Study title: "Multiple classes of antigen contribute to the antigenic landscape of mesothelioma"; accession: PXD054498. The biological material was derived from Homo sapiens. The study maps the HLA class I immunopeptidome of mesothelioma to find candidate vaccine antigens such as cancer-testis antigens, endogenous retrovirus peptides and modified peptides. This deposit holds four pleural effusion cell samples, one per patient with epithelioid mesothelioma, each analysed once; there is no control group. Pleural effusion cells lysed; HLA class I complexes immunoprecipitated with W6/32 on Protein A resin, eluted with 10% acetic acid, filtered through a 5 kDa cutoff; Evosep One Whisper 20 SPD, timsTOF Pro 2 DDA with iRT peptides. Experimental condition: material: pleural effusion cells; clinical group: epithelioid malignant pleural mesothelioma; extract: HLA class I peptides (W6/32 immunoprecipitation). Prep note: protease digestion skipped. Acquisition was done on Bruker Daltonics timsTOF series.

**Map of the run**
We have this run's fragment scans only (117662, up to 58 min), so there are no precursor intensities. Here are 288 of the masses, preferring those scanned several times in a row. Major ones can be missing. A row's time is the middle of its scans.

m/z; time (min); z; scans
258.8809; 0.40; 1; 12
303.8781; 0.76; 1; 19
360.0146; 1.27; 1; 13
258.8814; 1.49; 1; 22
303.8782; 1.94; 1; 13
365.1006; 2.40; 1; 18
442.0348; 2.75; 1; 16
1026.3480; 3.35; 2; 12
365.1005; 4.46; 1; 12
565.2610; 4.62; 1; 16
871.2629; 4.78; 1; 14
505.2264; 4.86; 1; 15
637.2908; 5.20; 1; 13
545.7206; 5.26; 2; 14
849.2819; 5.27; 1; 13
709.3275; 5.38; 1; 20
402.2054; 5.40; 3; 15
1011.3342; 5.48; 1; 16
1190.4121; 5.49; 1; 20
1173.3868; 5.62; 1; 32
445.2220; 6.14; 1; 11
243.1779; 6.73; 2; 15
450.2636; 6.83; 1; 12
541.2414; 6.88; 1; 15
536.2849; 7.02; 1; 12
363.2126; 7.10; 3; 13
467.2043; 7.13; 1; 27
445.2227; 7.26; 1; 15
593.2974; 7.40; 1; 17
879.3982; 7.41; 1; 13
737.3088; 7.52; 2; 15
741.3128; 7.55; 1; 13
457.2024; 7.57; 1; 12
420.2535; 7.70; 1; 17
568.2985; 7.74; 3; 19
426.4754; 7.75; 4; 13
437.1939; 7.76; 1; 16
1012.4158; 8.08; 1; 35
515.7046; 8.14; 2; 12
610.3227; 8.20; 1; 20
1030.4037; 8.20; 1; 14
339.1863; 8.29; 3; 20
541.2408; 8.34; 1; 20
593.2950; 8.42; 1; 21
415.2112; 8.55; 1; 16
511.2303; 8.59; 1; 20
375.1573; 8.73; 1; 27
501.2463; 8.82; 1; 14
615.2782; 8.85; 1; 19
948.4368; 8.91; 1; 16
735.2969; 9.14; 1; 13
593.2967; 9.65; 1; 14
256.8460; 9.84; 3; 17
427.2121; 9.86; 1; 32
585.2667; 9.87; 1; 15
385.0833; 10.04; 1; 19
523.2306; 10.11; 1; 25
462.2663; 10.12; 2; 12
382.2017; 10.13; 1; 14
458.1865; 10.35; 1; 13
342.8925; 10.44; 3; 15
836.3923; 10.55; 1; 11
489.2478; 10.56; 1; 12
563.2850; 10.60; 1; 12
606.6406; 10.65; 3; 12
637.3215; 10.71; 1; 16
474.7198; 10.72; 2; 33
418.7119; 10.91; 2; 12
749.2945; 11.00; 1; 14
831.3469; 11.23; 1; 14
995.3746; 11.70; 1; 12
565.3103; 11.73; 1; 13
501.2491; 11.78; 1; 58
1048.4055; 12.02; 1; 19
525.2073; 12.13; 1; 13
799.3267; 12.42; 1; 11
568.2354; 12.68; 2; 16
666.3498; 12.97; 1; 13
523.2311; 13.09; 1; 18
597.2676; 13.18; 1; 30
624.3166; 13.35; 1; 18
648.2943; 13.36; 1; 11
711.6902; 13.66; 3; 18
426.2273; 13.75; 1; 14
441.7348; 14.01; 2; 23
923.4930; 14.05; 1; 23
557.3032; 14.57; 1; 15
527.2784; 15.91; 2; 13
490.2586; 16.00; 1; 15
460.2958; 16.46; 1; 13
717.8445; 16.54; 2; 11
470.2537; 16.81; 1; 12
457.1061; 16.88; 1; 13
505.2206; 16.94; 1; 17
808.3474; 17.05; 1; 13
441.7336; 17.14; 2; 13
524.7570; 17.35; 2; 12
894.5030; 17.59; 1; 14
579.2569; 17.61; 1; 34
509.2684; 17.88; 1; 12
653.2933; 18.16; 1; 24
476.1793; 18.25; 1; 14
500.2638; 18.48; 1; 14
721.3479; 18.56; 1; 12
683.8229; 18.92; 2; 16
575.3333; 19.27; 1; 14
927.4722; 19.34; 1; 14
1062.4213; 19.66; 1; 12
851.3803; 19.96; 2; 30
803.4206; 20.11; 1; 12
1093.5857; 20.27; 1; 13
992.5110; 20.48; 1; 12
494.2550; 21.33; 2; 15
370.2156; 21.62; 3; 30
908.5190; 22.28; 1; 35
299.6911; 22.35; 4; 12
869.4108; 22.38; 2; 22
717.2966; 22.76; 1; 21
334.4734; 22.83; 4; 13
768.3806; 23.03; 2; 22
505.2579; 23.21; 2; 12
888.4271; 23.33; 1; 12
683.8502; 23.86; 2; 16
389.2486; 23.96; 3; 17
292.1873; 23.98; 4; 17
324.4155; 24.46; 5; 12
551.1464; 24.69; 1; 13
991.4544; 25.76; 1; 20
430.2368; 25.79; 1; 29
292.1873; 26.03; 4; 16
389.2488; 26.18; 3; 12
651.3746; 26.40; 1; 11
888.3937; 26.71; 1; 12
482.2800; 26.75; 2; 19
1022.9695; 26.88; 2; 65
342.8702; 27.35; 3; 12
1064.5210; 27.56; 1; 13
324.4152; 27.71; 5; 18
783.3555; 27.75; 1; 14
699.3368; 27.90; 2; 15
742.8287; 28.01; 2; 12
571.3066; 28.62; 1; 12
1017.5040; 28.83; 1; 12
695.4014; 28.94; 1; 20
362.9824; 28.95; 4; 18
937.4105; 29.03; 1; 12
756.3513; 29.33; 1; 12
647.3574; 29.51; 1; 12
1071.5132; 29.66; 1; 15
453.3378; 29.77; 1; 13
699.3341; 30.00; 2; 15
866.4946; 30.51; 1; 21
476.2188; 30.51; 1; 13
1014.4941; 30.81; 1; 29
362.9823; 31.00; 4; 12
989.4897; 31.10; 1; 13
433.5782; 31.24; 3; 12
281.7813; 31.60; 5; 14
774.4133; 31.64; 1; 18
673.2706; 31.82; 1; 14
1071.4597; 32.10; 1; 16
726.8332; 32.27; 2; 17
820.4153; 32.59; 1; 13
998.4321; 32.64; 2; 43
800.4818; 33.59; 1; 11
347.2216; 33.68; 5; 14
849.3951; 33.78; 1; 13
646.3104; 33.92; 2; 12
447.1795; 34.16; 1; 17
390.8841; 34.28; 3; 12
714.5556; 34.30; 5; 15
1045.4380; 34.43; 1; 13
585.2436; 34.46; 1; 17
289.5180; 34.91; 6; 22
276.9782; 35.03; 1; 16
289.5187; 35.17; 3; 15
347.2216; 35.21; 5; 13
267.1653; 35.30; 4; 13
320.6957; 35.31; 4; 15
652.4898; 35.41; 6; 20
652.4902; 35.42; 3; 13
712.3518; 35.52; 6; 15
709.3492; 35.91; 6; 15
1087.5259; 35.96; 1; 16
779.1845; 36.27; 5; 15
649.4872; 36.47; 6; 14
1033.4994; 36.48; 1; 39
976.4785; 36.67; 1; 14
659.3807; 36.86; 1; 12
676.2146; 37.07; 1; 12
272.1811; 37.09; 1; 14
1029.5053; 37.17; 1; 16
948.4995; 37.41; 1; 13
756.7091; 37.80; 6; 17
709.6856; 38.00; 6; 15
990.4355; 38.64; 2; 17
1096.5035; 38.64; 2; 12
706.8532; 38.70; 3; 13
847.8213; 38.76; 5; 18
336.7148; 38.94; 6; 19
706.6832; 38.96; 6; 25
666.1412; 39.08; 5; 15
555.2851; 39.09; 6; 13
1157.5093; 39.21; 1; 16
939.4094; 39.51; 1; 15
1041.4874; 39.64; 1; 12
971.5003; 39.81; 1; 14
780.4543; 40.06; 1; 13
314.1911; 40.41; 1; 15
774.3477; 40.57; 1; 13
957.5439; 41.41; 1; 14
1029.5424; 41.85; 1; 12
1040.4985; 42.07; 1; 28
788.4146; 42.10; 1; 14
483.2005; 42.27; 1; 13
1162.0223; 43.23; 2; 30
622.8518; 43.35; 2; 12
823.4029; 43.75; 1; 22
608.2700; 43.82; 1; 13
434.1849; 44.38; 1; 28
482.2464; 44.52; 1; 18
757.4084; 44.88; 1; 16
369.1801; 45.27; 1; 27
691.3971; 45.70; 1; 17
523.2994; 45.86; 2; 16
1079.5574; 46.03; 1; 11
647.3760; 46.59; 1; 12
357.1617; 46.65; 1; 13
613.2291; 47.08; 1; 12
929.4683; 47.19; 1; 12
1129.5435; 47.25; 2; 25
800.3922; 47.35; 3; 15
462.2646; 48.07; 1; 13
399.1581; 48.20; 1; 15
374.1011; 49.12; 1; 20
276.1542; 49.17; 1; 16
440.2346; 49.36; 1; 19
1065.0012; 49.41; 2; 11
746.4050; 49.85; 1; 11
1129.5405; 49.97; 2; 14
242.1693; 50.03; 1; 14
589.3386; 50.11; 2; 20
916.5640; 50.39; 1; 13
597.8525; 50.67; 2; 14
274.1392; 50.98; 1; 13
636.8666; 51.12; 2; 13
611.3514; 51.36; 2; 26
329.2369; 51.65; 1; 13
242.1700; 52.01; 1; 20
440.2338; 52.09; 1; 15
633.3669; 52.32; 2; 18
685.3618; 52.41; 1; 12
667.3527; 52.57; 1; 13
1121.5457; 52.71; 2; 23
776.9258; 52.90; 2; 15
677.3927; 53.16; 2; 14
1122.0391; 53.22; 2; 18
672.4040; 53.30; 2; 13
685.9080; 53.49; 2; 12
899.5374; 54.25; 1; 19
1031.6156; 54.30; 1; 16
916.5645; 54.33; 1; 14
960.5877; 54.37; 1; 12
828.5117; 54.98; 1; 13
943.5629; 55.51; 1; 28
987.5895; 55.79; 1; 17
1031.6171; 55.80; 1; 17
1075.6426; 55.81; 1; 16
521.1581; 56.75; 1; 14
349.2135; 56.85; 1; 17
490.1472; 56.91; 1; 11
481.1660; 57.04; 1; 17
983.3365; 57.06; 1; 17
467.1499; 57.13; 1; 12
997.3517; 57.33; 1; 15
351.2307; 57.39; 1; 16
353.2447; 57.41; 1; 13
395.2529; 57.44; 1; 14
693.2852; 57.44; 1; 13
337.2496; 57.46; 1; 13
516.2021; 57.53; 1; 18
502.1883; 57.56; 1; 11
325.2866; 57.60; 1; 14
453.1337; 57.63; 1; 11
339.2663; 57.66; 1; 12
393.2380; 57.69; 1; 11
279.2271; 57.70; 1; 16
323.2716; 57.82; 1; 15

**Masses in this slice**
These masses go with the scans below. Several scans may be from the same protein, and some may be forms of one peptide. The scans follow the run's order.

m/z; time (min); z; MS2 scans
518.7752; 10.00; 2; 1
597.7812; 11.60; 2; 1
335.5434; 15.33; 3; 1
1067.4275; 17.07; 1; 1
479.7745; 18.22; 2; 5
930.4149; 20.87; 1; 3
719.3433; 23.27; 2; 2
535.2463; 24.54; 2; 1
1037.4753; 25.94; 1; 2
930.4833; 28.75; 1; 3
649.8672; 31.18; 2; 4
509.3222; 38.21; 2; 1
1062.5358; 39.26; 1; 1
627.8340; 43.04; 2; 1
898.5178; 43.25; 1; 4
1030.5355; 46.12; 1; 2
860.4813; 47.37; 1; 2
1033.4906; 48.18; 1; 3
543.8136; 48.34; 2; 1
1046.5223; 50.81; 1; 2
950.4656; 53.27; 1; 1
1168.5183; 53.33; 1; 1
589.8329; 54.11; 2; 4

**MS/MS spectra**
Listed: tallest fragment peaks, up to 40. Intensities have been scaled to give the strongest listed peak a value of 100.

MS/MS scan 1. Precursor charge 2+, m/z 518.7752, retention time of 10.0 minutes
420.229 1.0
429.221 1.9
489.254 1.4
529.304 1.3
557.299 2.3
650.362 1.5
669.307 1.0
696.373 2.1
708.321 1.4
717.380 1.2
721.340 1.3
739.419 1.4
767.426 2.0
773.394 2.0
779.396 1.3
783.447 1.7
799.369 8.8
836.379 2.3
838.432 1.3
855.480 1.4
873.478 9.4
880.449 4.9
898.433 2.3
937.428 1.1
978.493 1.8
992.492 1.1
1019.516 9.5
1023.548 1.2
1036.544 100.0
What each peak is:
ion	m/z
y(6)	650.362
y(7)	779.396
y(8)	880.449
b(5)	557.299
b(8)	855.480
b(6)-NH3	696.373
b(7)-NH3	767.426
b(8)-NH3	838.432
a(5)	529.304
p	1036.544
Plausible peptides:
* RTEGIRAAY (0.90)
From: Leucine-rich repeat serine/threonine-protein kinase 1 (LRRK1, Q38SD2)

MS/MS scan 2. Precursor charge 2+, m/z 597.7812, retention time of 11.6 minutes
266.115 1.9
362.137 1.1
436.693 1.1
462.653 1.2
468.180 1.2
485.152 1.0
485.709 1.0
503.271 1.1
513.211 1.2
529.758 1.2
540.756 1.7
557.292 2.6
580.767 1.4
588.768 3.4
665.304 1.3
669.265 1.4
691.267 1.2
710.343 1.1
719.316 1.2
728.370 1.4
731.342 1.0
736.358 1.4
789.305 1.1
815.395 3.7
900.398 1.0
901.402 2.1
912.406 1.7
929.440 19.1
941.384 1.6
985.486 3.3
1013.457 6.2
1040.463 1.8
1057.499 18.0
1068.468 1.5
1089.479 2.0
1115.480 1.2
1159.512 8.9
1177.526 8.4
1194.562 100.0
What each peak is:
ion	m/z
y(5)	728.370
y(6)	815.395
y(7)	929.440
y(8)	1057.499
b(7)	900.398
y(7)-NH3	912.406
y(8)-NH3	1040.463
b(6)-H2O	719.316
p-H2O(2+)	588.768
p	1194.562
Plausible peptides:
* HQNSNRYLY (0.99)
From: Serum amyloid A-4 protein (SAA4, P35542)

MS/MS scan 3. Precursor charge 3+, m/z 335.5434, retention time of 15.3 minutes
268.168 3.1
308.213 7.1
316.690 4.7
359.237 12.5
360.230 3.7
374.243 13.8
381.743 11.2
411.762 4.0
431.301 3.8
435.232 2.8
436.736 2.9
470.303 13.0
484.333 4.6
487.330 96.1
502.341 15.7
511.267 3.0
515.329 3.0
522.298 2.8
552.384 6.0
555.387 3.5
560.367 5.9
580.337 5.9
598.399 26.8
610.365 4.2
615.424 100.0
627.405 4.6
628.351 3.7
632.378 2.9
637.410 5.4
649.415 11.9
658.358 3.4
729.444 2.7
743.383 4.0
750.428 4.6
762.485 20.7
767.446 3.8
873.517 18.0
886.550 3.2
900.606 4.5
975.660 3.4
What each peak is:
ion	m/z
y(3)	359.237
y(4)	487.330
y(5)	615.424
y(5)(2+)	308.213
y(6)	762.485
y(6)(2+)	381.743
b(7)	873.517
y(4)-NH3	470.303
y(5)-NH3	598.399
int(KKRA)	484.333
Plausible peptides:
* ELFKKRAL (0.90)
From: Transcription initiation factor IIE subunit beta (GTF2E2, P29084)

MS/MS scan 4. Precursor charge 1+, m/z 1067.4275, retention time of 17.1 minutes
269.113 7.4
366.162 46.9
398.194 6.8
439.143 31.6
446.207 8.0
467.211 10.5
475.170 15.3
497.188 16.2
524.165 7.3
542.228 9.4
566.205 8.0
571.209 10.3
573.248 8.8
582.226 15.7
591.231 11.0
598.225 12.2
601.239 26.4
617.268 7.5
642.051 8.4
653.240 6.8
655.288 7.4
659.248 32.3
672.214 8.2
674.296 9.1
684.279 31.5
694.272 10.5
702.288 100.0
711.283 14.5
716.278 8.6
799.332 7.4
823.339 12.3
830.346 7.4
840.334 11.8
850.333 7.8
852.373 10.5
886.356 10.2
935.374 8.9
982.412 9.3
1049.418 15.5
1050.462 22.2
What each peak is:
ion	m/z
y(2)	269.113
y(3)	366.162
y(4)	467.211
y(5)	582.226
y(6)	711.283
y(7)	840.334
b(5)	601.239
b(6)	702.288
b(7)	799.332
b(8)	886.356
y(8)-H2O	935.374
b(6)-H2O	684.279
a(5)	573.248
a(6)	674.296
p-H2O	1049.418
p-NH3	1050.462
int(EEDT)	475.170
Plausible peptides:
* NIEEDTPSY (0.90)
From: Protein EFR3 homolog A (EFR3A, Q14156) (or a close relative)

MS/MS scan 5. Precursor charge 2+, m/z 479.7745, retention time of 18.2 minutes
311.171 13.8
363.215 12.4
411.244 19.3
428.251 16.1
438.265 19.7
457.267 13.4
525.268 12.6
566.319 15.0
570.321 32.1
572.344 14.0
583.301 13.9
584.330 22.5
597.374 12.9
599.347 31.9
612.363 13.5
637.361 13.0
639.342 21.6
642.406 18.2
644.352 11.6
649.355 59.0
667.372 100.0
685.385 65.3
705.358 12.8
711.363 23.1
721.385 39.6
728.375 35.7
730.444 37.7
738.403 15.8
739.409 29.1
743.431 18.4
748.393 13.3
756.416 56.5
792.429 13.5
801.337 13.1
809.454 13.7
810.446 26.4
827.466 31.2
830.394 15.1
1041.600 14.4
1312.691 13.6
What each peak is:
ion	m/z
y(7)	730.444
b(5)	584.330
b(6)	685.385
b(7)	756.416
b(8)	827.466
b(4)-H2O	438.265
b(5)-H2O	566.319
b(6)-H2O	667.372
b(7)-H2O	738.403
b(7)-NH3	739.409
b(8)-H2O	809.454
b(8)-NH3	810.446
Plausible peptides:
* EVKVQTAAL (0.99)
From: Importin subunit alpha-3 (KPNA4, O00629) (or a close relative)

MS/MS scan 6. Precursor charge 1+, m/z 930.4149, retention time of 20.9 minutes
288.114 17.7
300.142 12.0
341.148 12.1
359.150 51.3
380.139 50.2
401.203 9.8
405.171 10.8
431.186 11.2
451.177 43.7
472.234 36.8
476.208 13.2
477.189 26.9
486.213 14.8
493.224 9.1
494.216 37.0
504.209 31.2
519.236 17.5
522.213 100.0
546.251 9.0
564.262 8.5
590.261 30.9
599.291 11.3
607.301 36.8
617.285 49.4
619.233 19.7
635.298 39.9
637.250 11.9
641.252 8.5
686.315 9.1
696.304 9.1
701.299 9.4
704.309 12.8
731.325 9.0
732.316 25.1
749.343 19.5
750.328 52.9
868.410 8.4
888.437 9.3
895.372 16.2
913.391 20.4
What each peak is:
ion	m/z
b(3)	380.139
b(4)	451.177
b(5)	522.213
b(6)	635.298
b(7)	749.343
y(7)-NH3	750.328
b(5)-H2O	504.209
b(6)-H2O	617.285
b(7)-H2O	731.325
b(7)-NH3	732.316
a(5)	494.216
a(6)	607.301
p-NH3	913.391
int(TDA)	288.114
int(TDAA)	359.150
Plausible peptides:
* YTDAALNY (0.99)
From: Tetratricopeptide repeat protein 21B (TTC21B, Q7Z4L5)

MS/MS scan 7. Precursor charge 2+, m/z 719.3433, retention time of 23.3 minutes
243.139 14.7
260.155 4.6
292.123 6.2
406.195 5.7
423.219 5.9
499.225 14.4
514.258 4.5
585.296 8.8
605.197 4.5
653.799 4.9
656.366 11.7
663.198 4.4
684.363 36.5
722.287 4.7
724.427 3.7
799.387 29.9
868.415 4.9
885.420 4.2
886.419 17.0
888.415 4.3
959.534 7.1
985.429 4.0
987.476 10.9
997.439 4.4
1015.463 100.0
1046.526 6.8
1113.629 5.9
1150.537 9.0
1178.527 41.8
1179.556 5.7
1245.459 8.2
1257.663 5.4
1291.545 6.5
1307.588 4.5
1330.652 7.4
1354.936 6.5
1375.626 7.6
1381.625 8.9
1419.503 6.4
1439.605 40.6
What each peak is:
ion	m/z
y(2)	260.155
y(3)	423.219
b(4)	514.258
b(5)	585.296
b(6)	684.363
b(7)	799.387
b(8)	886.419
b(9)	1015.463
b(10)	1178.527
b(11)(2+)	653.799
y(3)-NH3	406.195
b(8)-H2O	868.415
b(9)-H2O	997.439
b(9)-H2O(2+)	499.225
a(6)	656.366
a(9)	987.476
a(10)	1150.537
int(YQ)	292.123
Plausible peptides:
* REVEAVDSEYQL (0.99)
From: Nardilysin (NRDC, O43847)

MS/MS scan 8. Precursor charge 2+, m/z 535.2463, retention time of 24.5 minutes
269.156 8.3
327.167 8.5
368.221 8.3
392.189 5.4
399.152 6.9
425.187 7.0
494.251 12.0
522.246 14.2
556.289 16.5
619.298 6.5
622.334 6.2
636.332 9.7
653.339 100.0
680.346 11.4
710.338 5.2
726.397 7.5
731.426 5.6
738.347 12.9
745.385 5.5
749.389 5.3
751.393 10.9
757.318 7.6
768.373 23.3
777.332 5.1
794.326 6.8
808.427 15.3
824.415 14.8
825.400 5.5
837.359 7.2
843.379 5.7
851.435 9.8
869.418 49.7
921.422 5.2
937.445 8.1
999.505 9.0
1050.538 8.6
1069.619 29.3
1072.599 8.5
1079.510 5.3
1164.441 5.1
What each peak is:
ion	m/z
y(2)	269.156
y(3)	368.221
y(5)	556.289
y(6)	653.339
y(6)(2+)	327.167
y(7)	768.373
y(8)	869.418
y(8)-H2O	851.435
b(4)-H2O	399.152
int(GMVH)	425.187
int(PGMVH)	522.246
Plausible peptides:
* AETDPGMVHL (0.99)
From: CCR4-NOT transcription complex subunit 2 (CNOT2, Q9NZN8)

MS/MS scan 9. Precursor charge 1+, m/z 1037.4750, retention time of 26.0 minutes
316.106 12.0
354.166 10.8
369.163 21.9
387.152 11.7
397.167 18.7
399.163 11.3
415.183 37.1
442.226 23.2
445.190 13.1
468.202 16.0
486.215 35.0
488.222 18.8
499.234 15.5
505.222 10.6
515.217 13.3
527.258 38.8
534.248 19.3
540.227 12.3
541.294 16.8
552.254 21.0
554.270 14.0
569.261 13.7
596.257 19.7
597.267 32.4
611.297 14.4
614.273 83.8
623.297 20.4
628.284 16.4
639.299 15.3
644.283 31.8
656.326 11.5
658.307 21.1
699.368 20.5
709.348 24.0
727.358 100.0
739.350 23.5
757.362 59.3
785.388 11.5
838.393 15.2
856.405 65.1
What each peak is:
ion	m/z
y(4)	552.254
y(5)	623.297
b(3)	316.106
b(4)	415.183
b(5)	486.215
b(6)	614.273
b(7)	727.358
b(8)	856.405
y(4)-H2O	534.248
b(4)-H2O	397.167
b(5)-H2O	468.202
b(6)-H2O	596.257
b(6)-NH3	597.267
b(7)-H2O	709.348
b(8)-H2O	838.393
a(7)	699.368
int(AQLE)	442.226
Plausible peptides:
* EADVAQLEY (0.99)
From: Nardilysin (NRDC, O43847)

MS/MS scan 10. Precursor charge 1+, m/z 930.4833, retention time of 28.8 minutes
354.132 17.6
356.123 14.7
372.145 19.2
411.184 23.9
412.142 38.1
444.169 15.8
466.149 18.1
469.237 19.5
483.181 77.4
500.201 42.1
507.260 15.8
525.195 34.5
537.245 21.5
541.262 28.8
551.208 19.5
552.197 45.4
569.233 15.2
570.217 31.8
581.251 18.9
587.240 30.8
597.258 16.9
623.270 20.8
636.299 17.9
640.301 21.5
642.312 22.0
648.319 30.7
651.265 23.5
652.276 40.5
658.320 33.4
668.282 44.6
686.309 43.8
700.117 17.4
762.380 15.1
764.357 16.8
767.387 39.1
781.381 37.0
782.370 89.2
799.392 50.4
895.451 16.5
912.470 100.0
What each peak is:
ion	m/z
b(6)	587.240
b(7)	686.309
b(8)	799.392
b(4)-NH3	412.142
b(5)-NH3	483.181
b(6)-H2O	569.233
b(6)-NH3	570.217
b(8)-H2O	781.381
b(8)-NH3	782.370
a(7)	658.320
p-H2O	912.470
int(ENGA)	372.145
Plausible peptides:
* QENGASVIL (0.99)
From: Elongation factor 1-delta (EEF1D, P29692)

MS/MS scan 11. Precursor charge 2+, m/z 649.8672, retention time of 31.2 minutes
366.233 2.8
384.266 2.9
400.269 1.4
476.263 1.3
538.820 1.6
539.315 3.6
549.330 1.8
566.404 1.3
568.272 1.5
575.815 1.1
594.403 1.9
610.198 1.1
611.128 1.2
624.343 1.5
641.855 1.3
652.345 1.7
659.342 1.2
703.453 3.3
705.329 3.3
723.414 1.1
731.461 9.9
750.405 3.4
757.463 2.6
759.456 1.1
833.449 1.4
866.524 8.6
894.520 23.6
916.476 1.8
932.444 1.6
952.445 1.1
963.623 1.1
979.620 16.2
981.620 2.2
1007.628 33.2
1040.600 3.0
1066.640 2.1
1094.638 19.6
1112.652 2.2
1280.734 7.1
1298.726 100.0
What each peak is:
ion	m/z
y(4)	568.272
y(5)	705.329
b(3)	384.266
b(5)	594.403
b(6)	731.461
b(6)(2+)	366.233
b(7)	894.520
b(9)	1094.638
b(9)-H2O(2+)	538.820
a(5)	566.404
a(7)	866.524
a(9)	1066.640
p	1298.726
int(PLHYI)	624.343
Plausible peptides:
* RVKPLHYISW (0.99)
From: Nardilysin (NRDC, O43847)

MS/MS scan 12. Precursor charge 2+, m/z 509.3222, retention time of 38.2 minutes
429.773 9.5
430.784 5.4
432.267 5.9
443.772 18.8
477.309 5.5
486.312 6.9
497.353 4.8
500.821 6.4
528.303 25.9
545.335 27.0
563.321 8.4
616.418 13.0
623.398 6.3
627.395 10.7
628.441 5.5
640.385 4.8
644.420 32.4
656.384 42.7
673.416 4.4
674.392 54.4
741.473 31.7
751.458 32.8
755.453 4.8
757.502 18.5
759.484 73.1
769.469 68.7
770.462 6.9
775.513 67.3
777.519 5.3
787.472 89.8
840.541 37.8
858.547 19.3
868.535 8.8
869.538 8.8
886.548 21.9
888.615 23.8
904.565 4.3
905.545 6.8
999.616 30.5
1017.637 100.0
What each peak is:
ion	m/z
y(5)	628.441
y(6)	775.513
y(7)	888.615
b(5)	674.392
b(6)	787.472
b(7)	886.548
b(7)(2+)	443.772
b(4)-H2O	528.303
b(5)-H2O	656.384
b(6)-H2O	769.469
b(6)-NH3	770.462
b(7)-H2O	868.535
b(7)-NH3	869.538
a(6)	759.484
a(7)	858.547
p-NH3(2+)	500.821
p	1017.637
int(FRK)	432.267
int(RKLV)	497.353
Plausible peptides:
* ELFRKLVL (0.99)
From: P2X purinoceptor 7 (P2RX7, Q99572)

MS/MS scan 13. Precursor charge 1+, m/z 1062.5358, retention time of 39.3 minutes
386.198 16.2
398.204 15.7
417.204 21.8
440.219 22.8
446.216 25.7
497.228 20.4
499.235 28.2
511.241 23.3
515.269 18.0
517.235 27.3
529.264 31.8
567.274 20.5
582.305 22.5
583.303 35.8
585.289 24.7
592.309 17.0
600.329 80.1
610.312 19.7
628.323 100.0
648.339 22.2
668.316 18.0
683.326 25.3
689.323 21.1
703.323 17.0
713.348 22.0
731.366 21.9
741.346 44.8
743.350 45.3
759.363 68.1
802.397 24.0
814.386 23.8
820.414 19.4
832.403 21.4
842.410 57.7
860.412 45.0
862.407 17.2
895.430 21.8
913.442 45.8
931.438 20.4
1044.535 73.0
What each peak is:
ion	m/z
y(7)	648.339
y(9)	820.414
b(6)	529.264
b(7)	628.323
b(8)	759.363
b(9)	860.412
b(10)	931.438
y(9)-H2O	802.397
b(6)-H2O	511.241
b(7)-H2O	610.312
b(8)-H2O	741.346
b(9)-H2O	842.410
b(10)-H2O	913.442
a(7)	600.329
a(8)	731.366
p-H2O	1044.535
Plausible peptides:
* LETAGGVMTAL (0.99)
From: Heat shock 70 kDa protein 1A (HSPA1A, P0DMV8) (or a close relative)

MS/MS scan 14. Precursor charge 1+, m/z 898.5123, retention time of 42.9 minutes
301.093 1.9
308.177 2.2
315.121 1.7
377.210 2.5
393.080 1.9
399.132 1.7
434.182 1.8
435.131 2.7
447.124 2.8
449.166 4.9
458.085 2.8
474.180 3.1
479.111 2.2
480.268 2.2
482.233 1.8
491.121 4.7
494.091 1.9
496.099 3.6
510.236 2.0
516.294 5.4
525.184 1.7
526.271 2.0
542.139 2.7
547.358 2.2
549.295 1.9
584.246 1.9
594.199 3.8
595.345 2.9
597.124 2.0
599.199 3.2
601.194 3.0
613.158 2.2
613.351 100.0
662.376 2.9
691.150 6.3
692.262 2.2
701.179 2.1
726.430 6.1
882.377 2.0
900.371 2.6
What each peak is:
ion	m/z
y(5)	516.294
y(6)	613.351
y(7)	726.430
b(5)	480.268
y(6)-H2O	595.345
b(7)-H2O	662.376
Plausible peptides:
* ATIPPISSL (0.95)
From: Protein MMS22-like (MMS22L, Q6ZRQ5)

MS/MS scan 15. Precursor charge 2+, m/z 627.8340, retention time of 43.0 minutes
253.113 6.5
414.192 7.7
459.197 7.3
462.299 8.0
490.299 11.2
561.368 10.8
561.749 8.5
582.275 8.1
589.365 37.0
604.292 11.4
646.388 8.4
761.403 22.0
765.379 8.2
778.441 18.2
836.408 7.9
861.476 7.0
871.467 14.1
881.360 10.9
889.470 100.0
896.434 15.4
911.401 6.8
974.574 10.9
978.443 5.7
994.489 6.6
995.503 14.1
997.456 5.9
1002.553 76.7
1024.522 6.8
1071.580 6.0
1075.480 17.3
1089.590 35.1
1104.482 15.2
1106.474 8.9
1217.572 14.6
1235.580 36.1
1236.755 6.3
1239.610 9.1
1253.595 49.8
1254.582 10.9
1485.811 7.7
What each peak is:
ion	m/z
y(2)	253.113
y(7)	765.379
b(4)	490.299
b(5)	589.365
b(6)	646.388
b(7)	761.403
b(8)	889.470
b(9)	1002.553
b(10)	1089.590
b(8)-H2O	871.467
b(10)-H2O	1071.580
a(4)	462.299
a(5)	561.368
a(8)	861.476
int(GDQI)	414.192
Plausible peptides:
* KTFIVGDQISF (0.99)
From: Glutathione S-transferase P (GSTP1, P09211)

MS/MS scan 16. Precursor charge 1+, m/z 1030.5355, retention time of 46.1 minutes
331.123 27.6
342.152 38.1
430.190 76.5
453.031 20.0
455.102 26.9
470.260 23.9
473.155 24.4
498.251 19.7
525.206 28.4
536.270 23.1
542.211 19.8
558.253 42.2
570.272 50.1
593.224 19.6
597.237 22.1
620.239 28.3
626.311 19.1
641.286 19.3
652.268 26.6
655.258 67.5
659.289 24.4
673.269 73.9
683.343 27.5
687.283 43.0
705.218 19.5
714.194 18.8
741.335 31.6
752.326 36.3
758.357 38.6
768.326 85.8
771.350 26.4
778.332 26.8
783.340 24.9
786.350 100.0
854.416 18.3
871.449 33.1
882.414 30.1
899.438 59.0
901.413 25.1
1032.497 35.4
What each peak is:
ion	m/z
b(3)	331.123
b(4)	430.190
b(5)	558.253
b(6)	673.269
b(7)	786.350
b(8)	899.438
b(6)-H2O	655.258
b(7)-H2O	768.326
b(8)-NH3	882.414
a(7)	758.357
a(8)	871.449
int(QDLL)	470.260
Plausible peptides:
* SENVQDLLL (0.99)
From: Heat shock 70 kDa protein 1A (HSPA1A, P0DMV8) (or a close relative)

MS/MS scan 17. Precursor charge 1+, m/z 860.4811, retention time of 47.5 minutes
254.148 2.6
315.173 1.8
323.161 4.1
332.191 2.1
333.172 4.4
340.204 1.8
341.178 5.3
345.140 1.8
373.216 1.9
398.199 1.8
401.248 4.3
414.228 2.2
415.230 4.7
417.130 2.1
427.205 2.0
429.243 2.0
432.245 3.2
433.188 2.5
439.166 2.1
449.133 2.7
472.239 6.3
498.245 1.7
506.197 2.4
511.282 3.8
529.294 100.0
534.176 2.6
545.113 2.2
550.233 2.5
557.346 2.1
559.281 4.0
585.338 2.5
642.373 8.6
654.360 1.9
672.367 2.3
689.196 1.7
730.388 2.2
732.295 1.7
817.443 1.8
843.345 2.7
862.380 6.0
What each peak is:
ion	m/z
y(4)	333.172
y(5)	432.245
y(6)	529.294
y(7)	642.373
b(3)	332.191
b(4)	429.243
b(6)	585.338
b(7)	672.367
y(5)-H2O	414.228
y(6)-H2O	511.282
b(7)-H2O	654.360
a(4)	401.248
a(6)	557.346
int(PVG)	254.148
int(PVGS)	341.178
int(PVGSG)	398.199
Plausible peptides:
* FAIPVGSGL (0.99)
From: Protein spinster homolog 1 (SPNS1, Q9H2V7)

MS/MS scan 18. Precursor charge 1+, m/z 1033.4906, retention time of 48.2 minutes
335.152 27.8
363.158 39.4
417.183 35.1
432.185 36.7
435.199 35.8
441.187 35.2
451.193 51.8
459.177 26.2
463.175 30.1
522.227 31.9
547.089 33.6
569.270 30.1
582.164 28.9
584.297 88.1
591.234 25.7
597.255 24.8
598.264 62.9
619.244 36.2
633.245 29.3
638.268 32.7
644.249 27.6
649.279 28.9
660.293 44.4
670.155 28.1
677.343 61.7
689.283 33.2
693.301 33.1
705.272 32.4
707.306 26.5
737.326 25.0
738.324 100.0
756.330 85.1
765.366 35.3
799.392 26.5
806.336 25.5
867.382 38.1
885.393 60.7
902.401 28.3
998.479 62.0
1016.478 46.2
What each peak is:
ion	m/z
y(5)	584.297
y(7)	799.392
b(5)	597.255
b(8)	902.401
b(4)-H2O	432.185
b(7)-H2O	737.326
b(7)-NH3	738.324
b(8)-NH3	885.393
a(5)	569.270
p-NH3	1016.478
Plausible peptides:
* YASQFGTFL (0.99)
From: Myotubularin-related protein 9 (MTMR9, Q96QG7)

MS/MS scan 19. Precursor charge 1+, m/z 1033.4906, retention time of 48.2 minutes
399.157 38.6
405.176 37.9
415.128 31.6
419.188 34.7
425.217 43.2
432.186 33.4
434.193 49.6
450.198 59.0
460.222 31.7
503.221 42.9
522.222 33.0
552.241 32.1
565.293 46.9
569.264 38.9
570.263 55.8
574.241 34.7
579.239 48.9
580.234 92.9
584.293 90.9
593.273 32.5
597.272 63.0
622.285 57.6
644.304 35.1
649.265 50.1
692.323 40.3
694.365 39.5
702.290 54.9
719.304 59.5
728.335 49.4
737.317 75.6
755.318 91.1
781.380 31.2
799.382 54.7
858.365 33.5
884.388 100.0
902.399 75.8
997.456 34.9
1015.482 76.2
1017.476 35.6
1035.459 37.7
The same precursor as scan 18 and at about the same time. Shared peaks include scan 18's b(8), y(5) and y(7).
What each peak is:
ion	m/z
y(5)	584.293
y(7)	799.382
b(4)	450.198
b(5)	597.272
b(7)	755.318
b(8)	902.399
y(6)-H2O	694.365
y(7)-H2O	781.380
b(4)-H2O	432.186
b(5)-H2O	579.239
b(5)-NH3	580.234
b(7)-H2O	737.317
b(8)-H2O	884.388
a(5)	569.264
p-H2O	1015.482
int(ASQF)	434.193
Plausible peptides:
* YASQFGTFL (0.99)
From: Myotubularin-related protein 9 (MTMR9, Q96QG7)

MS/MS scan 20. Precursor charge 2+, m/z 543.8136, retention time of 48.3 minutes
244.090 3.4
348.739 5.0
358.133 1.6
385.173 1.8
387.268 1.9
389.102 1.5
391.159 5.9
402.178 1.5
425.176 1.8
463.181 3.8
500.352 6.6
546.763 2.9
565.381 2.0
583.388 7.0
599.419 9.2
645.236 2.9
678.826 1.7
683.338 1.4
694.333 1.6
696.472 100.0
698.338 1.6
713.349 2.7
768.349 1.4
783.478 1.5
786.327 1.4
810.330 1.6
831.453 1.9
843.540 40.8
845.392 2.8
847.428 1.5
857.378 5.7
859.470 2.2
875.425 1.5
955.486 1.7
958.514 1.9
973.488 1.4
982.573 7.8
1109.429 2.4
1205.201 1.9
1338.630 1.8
What each peak is:
ion	m/z
y(3)	387.268
y(4)	500.352
y(5)	599.419
y(6)	696.472
y(6)(2+)	348.739
y(7)	843.540
b(2)	244.090
b(3)	391.159
b(6)-NH3	683.338
int(PVIVR)	565.381
Plausible peptides:
* NEFPVIVRL (0.99)
From: Leucine-rich repeat serine/threonine-protein kinase 1 (LRRK1, Q38SD2)

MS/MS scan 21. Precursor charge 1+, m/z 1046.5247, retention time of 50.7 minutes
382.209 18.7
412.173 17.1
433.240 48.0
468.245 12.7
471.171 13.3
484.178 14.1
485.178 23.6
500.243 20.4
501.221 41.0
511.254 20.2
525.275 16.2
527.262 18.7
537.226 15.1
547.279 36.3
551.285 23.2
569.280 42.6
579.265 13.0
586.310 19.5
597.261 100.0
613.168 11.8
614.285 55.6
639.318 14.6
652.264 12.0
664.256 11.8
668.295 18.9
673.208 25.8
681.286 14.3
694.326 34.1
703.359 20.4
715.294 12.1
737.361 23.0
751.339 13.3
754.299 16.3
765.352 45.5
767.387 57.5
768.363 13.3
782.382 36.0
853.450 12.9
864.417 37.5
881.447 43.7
What each peak is:
ion	m/z
y(4)	433.240
y(5)	547.279
b(4)	500.243
b(5)	614.285
b(7)	782.382
b(8)	881.447
b(5)-NH3	597.261
b(7)-NH3	765.352
b(8)-NH3	864.417
a(8)	853.450
int(NPAV)	382.209
int(ENPA)	412.173
Plausible peptides:
* WAIENPAVF (0.99)
From: Protein-lysine N-methyltransferase EEF2KMT (EEF2KMT, Q96G04)

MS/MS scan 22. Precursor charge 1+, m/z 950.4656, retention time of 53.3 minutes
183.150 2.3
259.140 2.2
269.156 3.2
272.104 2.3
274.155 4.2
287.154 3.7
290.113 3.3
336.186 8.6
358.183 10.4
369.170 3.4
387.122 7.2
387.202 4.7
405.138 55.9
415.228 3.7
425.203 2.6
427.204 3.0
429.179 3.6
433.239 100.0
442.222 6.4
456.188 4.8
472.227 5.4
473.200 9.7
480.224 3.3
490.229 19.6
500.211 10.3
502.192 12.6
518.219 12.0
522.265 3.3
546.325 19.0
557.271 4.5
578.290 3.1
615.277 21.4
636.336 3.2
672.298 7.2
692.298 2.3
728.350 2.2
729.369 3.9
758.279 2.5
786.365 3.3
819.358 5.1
What each peak is:
ion	m/z
y(3)	336.186
y(4)	433.239
y(5)	546.325
b(3)	290.113
b(4)	405.138
b(5)	518.219
b(6)	615.277
b(7)	728.350
y(4)-H2O	415.228
b(4)-H2O	387.122
b(5)-H2O	500.211
a(5)	490.229
Plausible peptides:
* SMADIPLGF (0.99)
From: 60S ribosome subunit biogenesis protein NIP7 homolog (NIP7, Q9Y221)

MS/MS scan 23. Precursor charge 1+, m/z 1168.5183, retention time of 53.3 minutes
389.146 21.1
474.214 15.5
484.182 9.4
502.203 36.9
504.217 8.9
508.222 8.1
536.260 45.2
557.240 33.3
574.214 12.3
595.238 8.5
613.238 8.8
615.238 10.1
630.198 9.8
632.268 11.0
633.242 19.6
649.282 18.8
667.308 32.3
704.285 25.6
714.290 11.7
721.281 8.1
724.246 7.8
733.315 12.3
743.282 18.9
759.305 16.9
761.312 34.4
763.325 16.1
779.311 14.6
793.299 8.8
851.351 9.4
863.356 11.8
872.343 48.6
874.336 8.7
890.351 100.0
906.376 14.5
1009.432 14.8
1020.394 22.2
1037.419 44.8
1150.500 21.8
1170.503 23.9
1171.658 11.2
What each peak is:
ion	m/z
y(4)	536.260
y(5)	667.308
b(5)	502.203
b(6)	633.242
b(7)	761.312
b(8)	890.351
b(9)	1037.419
y(5)-H2O	649.282
b(6)-H2O	615.238
b(7)-H2O	743.282
b(8)-H2O	872.343
b(9)-NH3	1020.394
a(5)	474.214
a(7)	733.315
a(9)	1009.432
p-H2O	1150.500
int(MQE)	389.146
Plausible peptides:
* GESDIMQEFL (0.99)
From: Sorting nexin-27 (SNX27, Q96L92)

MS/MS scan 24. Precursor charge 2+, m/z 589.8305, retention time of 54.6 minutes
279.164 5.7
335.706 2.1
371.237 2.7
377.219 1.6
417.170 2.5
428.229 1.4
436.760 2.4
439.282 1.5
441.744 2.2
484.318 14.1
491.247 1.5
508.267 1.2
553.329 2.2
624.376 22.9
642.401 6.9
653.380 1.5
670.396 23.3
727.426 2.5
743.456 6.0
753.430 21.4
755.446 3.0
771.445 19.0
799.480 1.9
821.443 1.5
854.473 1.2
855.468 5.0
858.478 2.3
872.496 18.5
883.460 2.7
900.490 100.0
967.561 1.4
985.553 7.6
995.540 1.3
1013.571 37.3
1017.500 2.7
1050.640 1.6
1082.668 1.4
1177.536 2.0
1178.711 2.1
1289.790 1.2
What each peak is:
ion	m/z
y(2)	279.164
b(3)	371.237
b(4)	484.318
b(5)	670.396
b(5)(2+)	335.706
b(6)	771.445
b(7)	900.490
b(8)	1013.571
y(4)-H2O	491.247
b(5)-NH3	653.380
b(6)-H2O	753.430
b(6)-H2O(2+)	377.219
b(7)-NH3	883.460
b(7)-H2O(2+)	441.744
b(8)-H2O	995.540
a(5)	642.401
a(6)	743.456
a(7)	872.496
int(WTE)	417.170
Plausible peptides:
* RTLLWTELF (0.99)
From: NADH dehydrogenase [ubiquinone] iron-sulfur protein 8, mitochondrial (NDUFS8, O00217)

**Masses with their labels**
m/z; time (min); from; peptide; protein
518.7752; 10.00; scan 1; RTEGIRAAY; LRRK1
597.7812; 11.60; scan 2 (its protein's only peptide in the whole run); HQNSNRYLY; SAA4 (rests on one peptide)
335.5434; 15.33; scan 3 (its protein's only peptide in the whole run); ELFKKRAL; GTF2E2 (rests on one peptide)
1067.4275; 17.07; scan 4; NIEEDTPSY; EFR3A (or a close relative)
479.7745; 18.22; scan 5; EVKVQTAAL; KPNA4 (or a close relative)
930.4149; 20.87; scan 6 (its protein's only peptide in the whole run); YTDAALNY; TTC21B (rests on one peptide)
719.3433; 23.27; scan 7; REVEAVDSEYQL; NRDC
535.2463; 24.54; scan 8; AETDPGMVHL; CNOT2
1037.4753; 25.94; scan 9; EADVAQLEY; NRDC
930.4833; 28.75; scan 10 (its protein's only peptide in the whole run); QENGASVIL; EEF1D (rests on one peptide)
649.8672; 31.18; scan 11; RVKPLHYISW; NRDC
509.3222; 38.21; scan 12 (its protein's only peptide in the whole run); ELFRKLVL; P2RX7 (rests on one peptide)
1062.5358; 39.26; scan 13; LETAGGVMTAL; HSPA1A (or a close relative)
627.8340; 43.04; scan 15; KTFIVGDQISF; GSTP1
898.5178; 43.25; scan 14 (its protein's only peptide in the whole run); ATIPPISSL; MMS22L (rests on one peptide)
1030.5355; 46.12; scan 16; SENVQDLLL; HSPA1A (or a close relative)
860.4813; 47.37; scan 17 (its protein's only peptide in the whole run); FAIPVGSGL; SPNS1 (rests on one peptide)
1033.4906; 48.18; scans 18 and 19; YASQFGTFL; MTMR9
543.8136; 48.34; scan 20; NEFPVIVRL; LRRK1
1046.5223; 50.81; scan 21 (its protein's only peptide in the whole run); WAIENPAVF; EEF2KMT (rests on one peptide)
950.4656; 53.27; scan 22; SMADIPLGF; NIP7
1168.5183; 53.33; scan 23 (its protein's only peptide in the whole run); GESDIMQEFL; SNX27 (rests on one peptide)
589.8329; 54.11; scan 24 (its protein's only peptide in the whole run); RTLLWTELF; NDUFS8 (rests on one peptide)

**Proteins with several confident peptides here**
- Scans 1 and 20: 2 peptides of Leucine-rich repeat serine/threonine-protein kinase 1 (LRRK1, Q38SD2). These scans cover residues 54-62 and 188-196 of its 2015 residues.
- Scans 7, 9 and 11: 3 peptides of Nardilysin (NRDC, O43847). These scans cover residues 306-317, 454-463 and 742-750 of its 1151 residues.
- Scans 13 and 16: 2 peptides of Heat shock 70 kDa protein 1A (HSPA1A, P0DMV8). These scans cover residues 385-393 and 403-413 of its 641 residues. Each could also come from a close relative.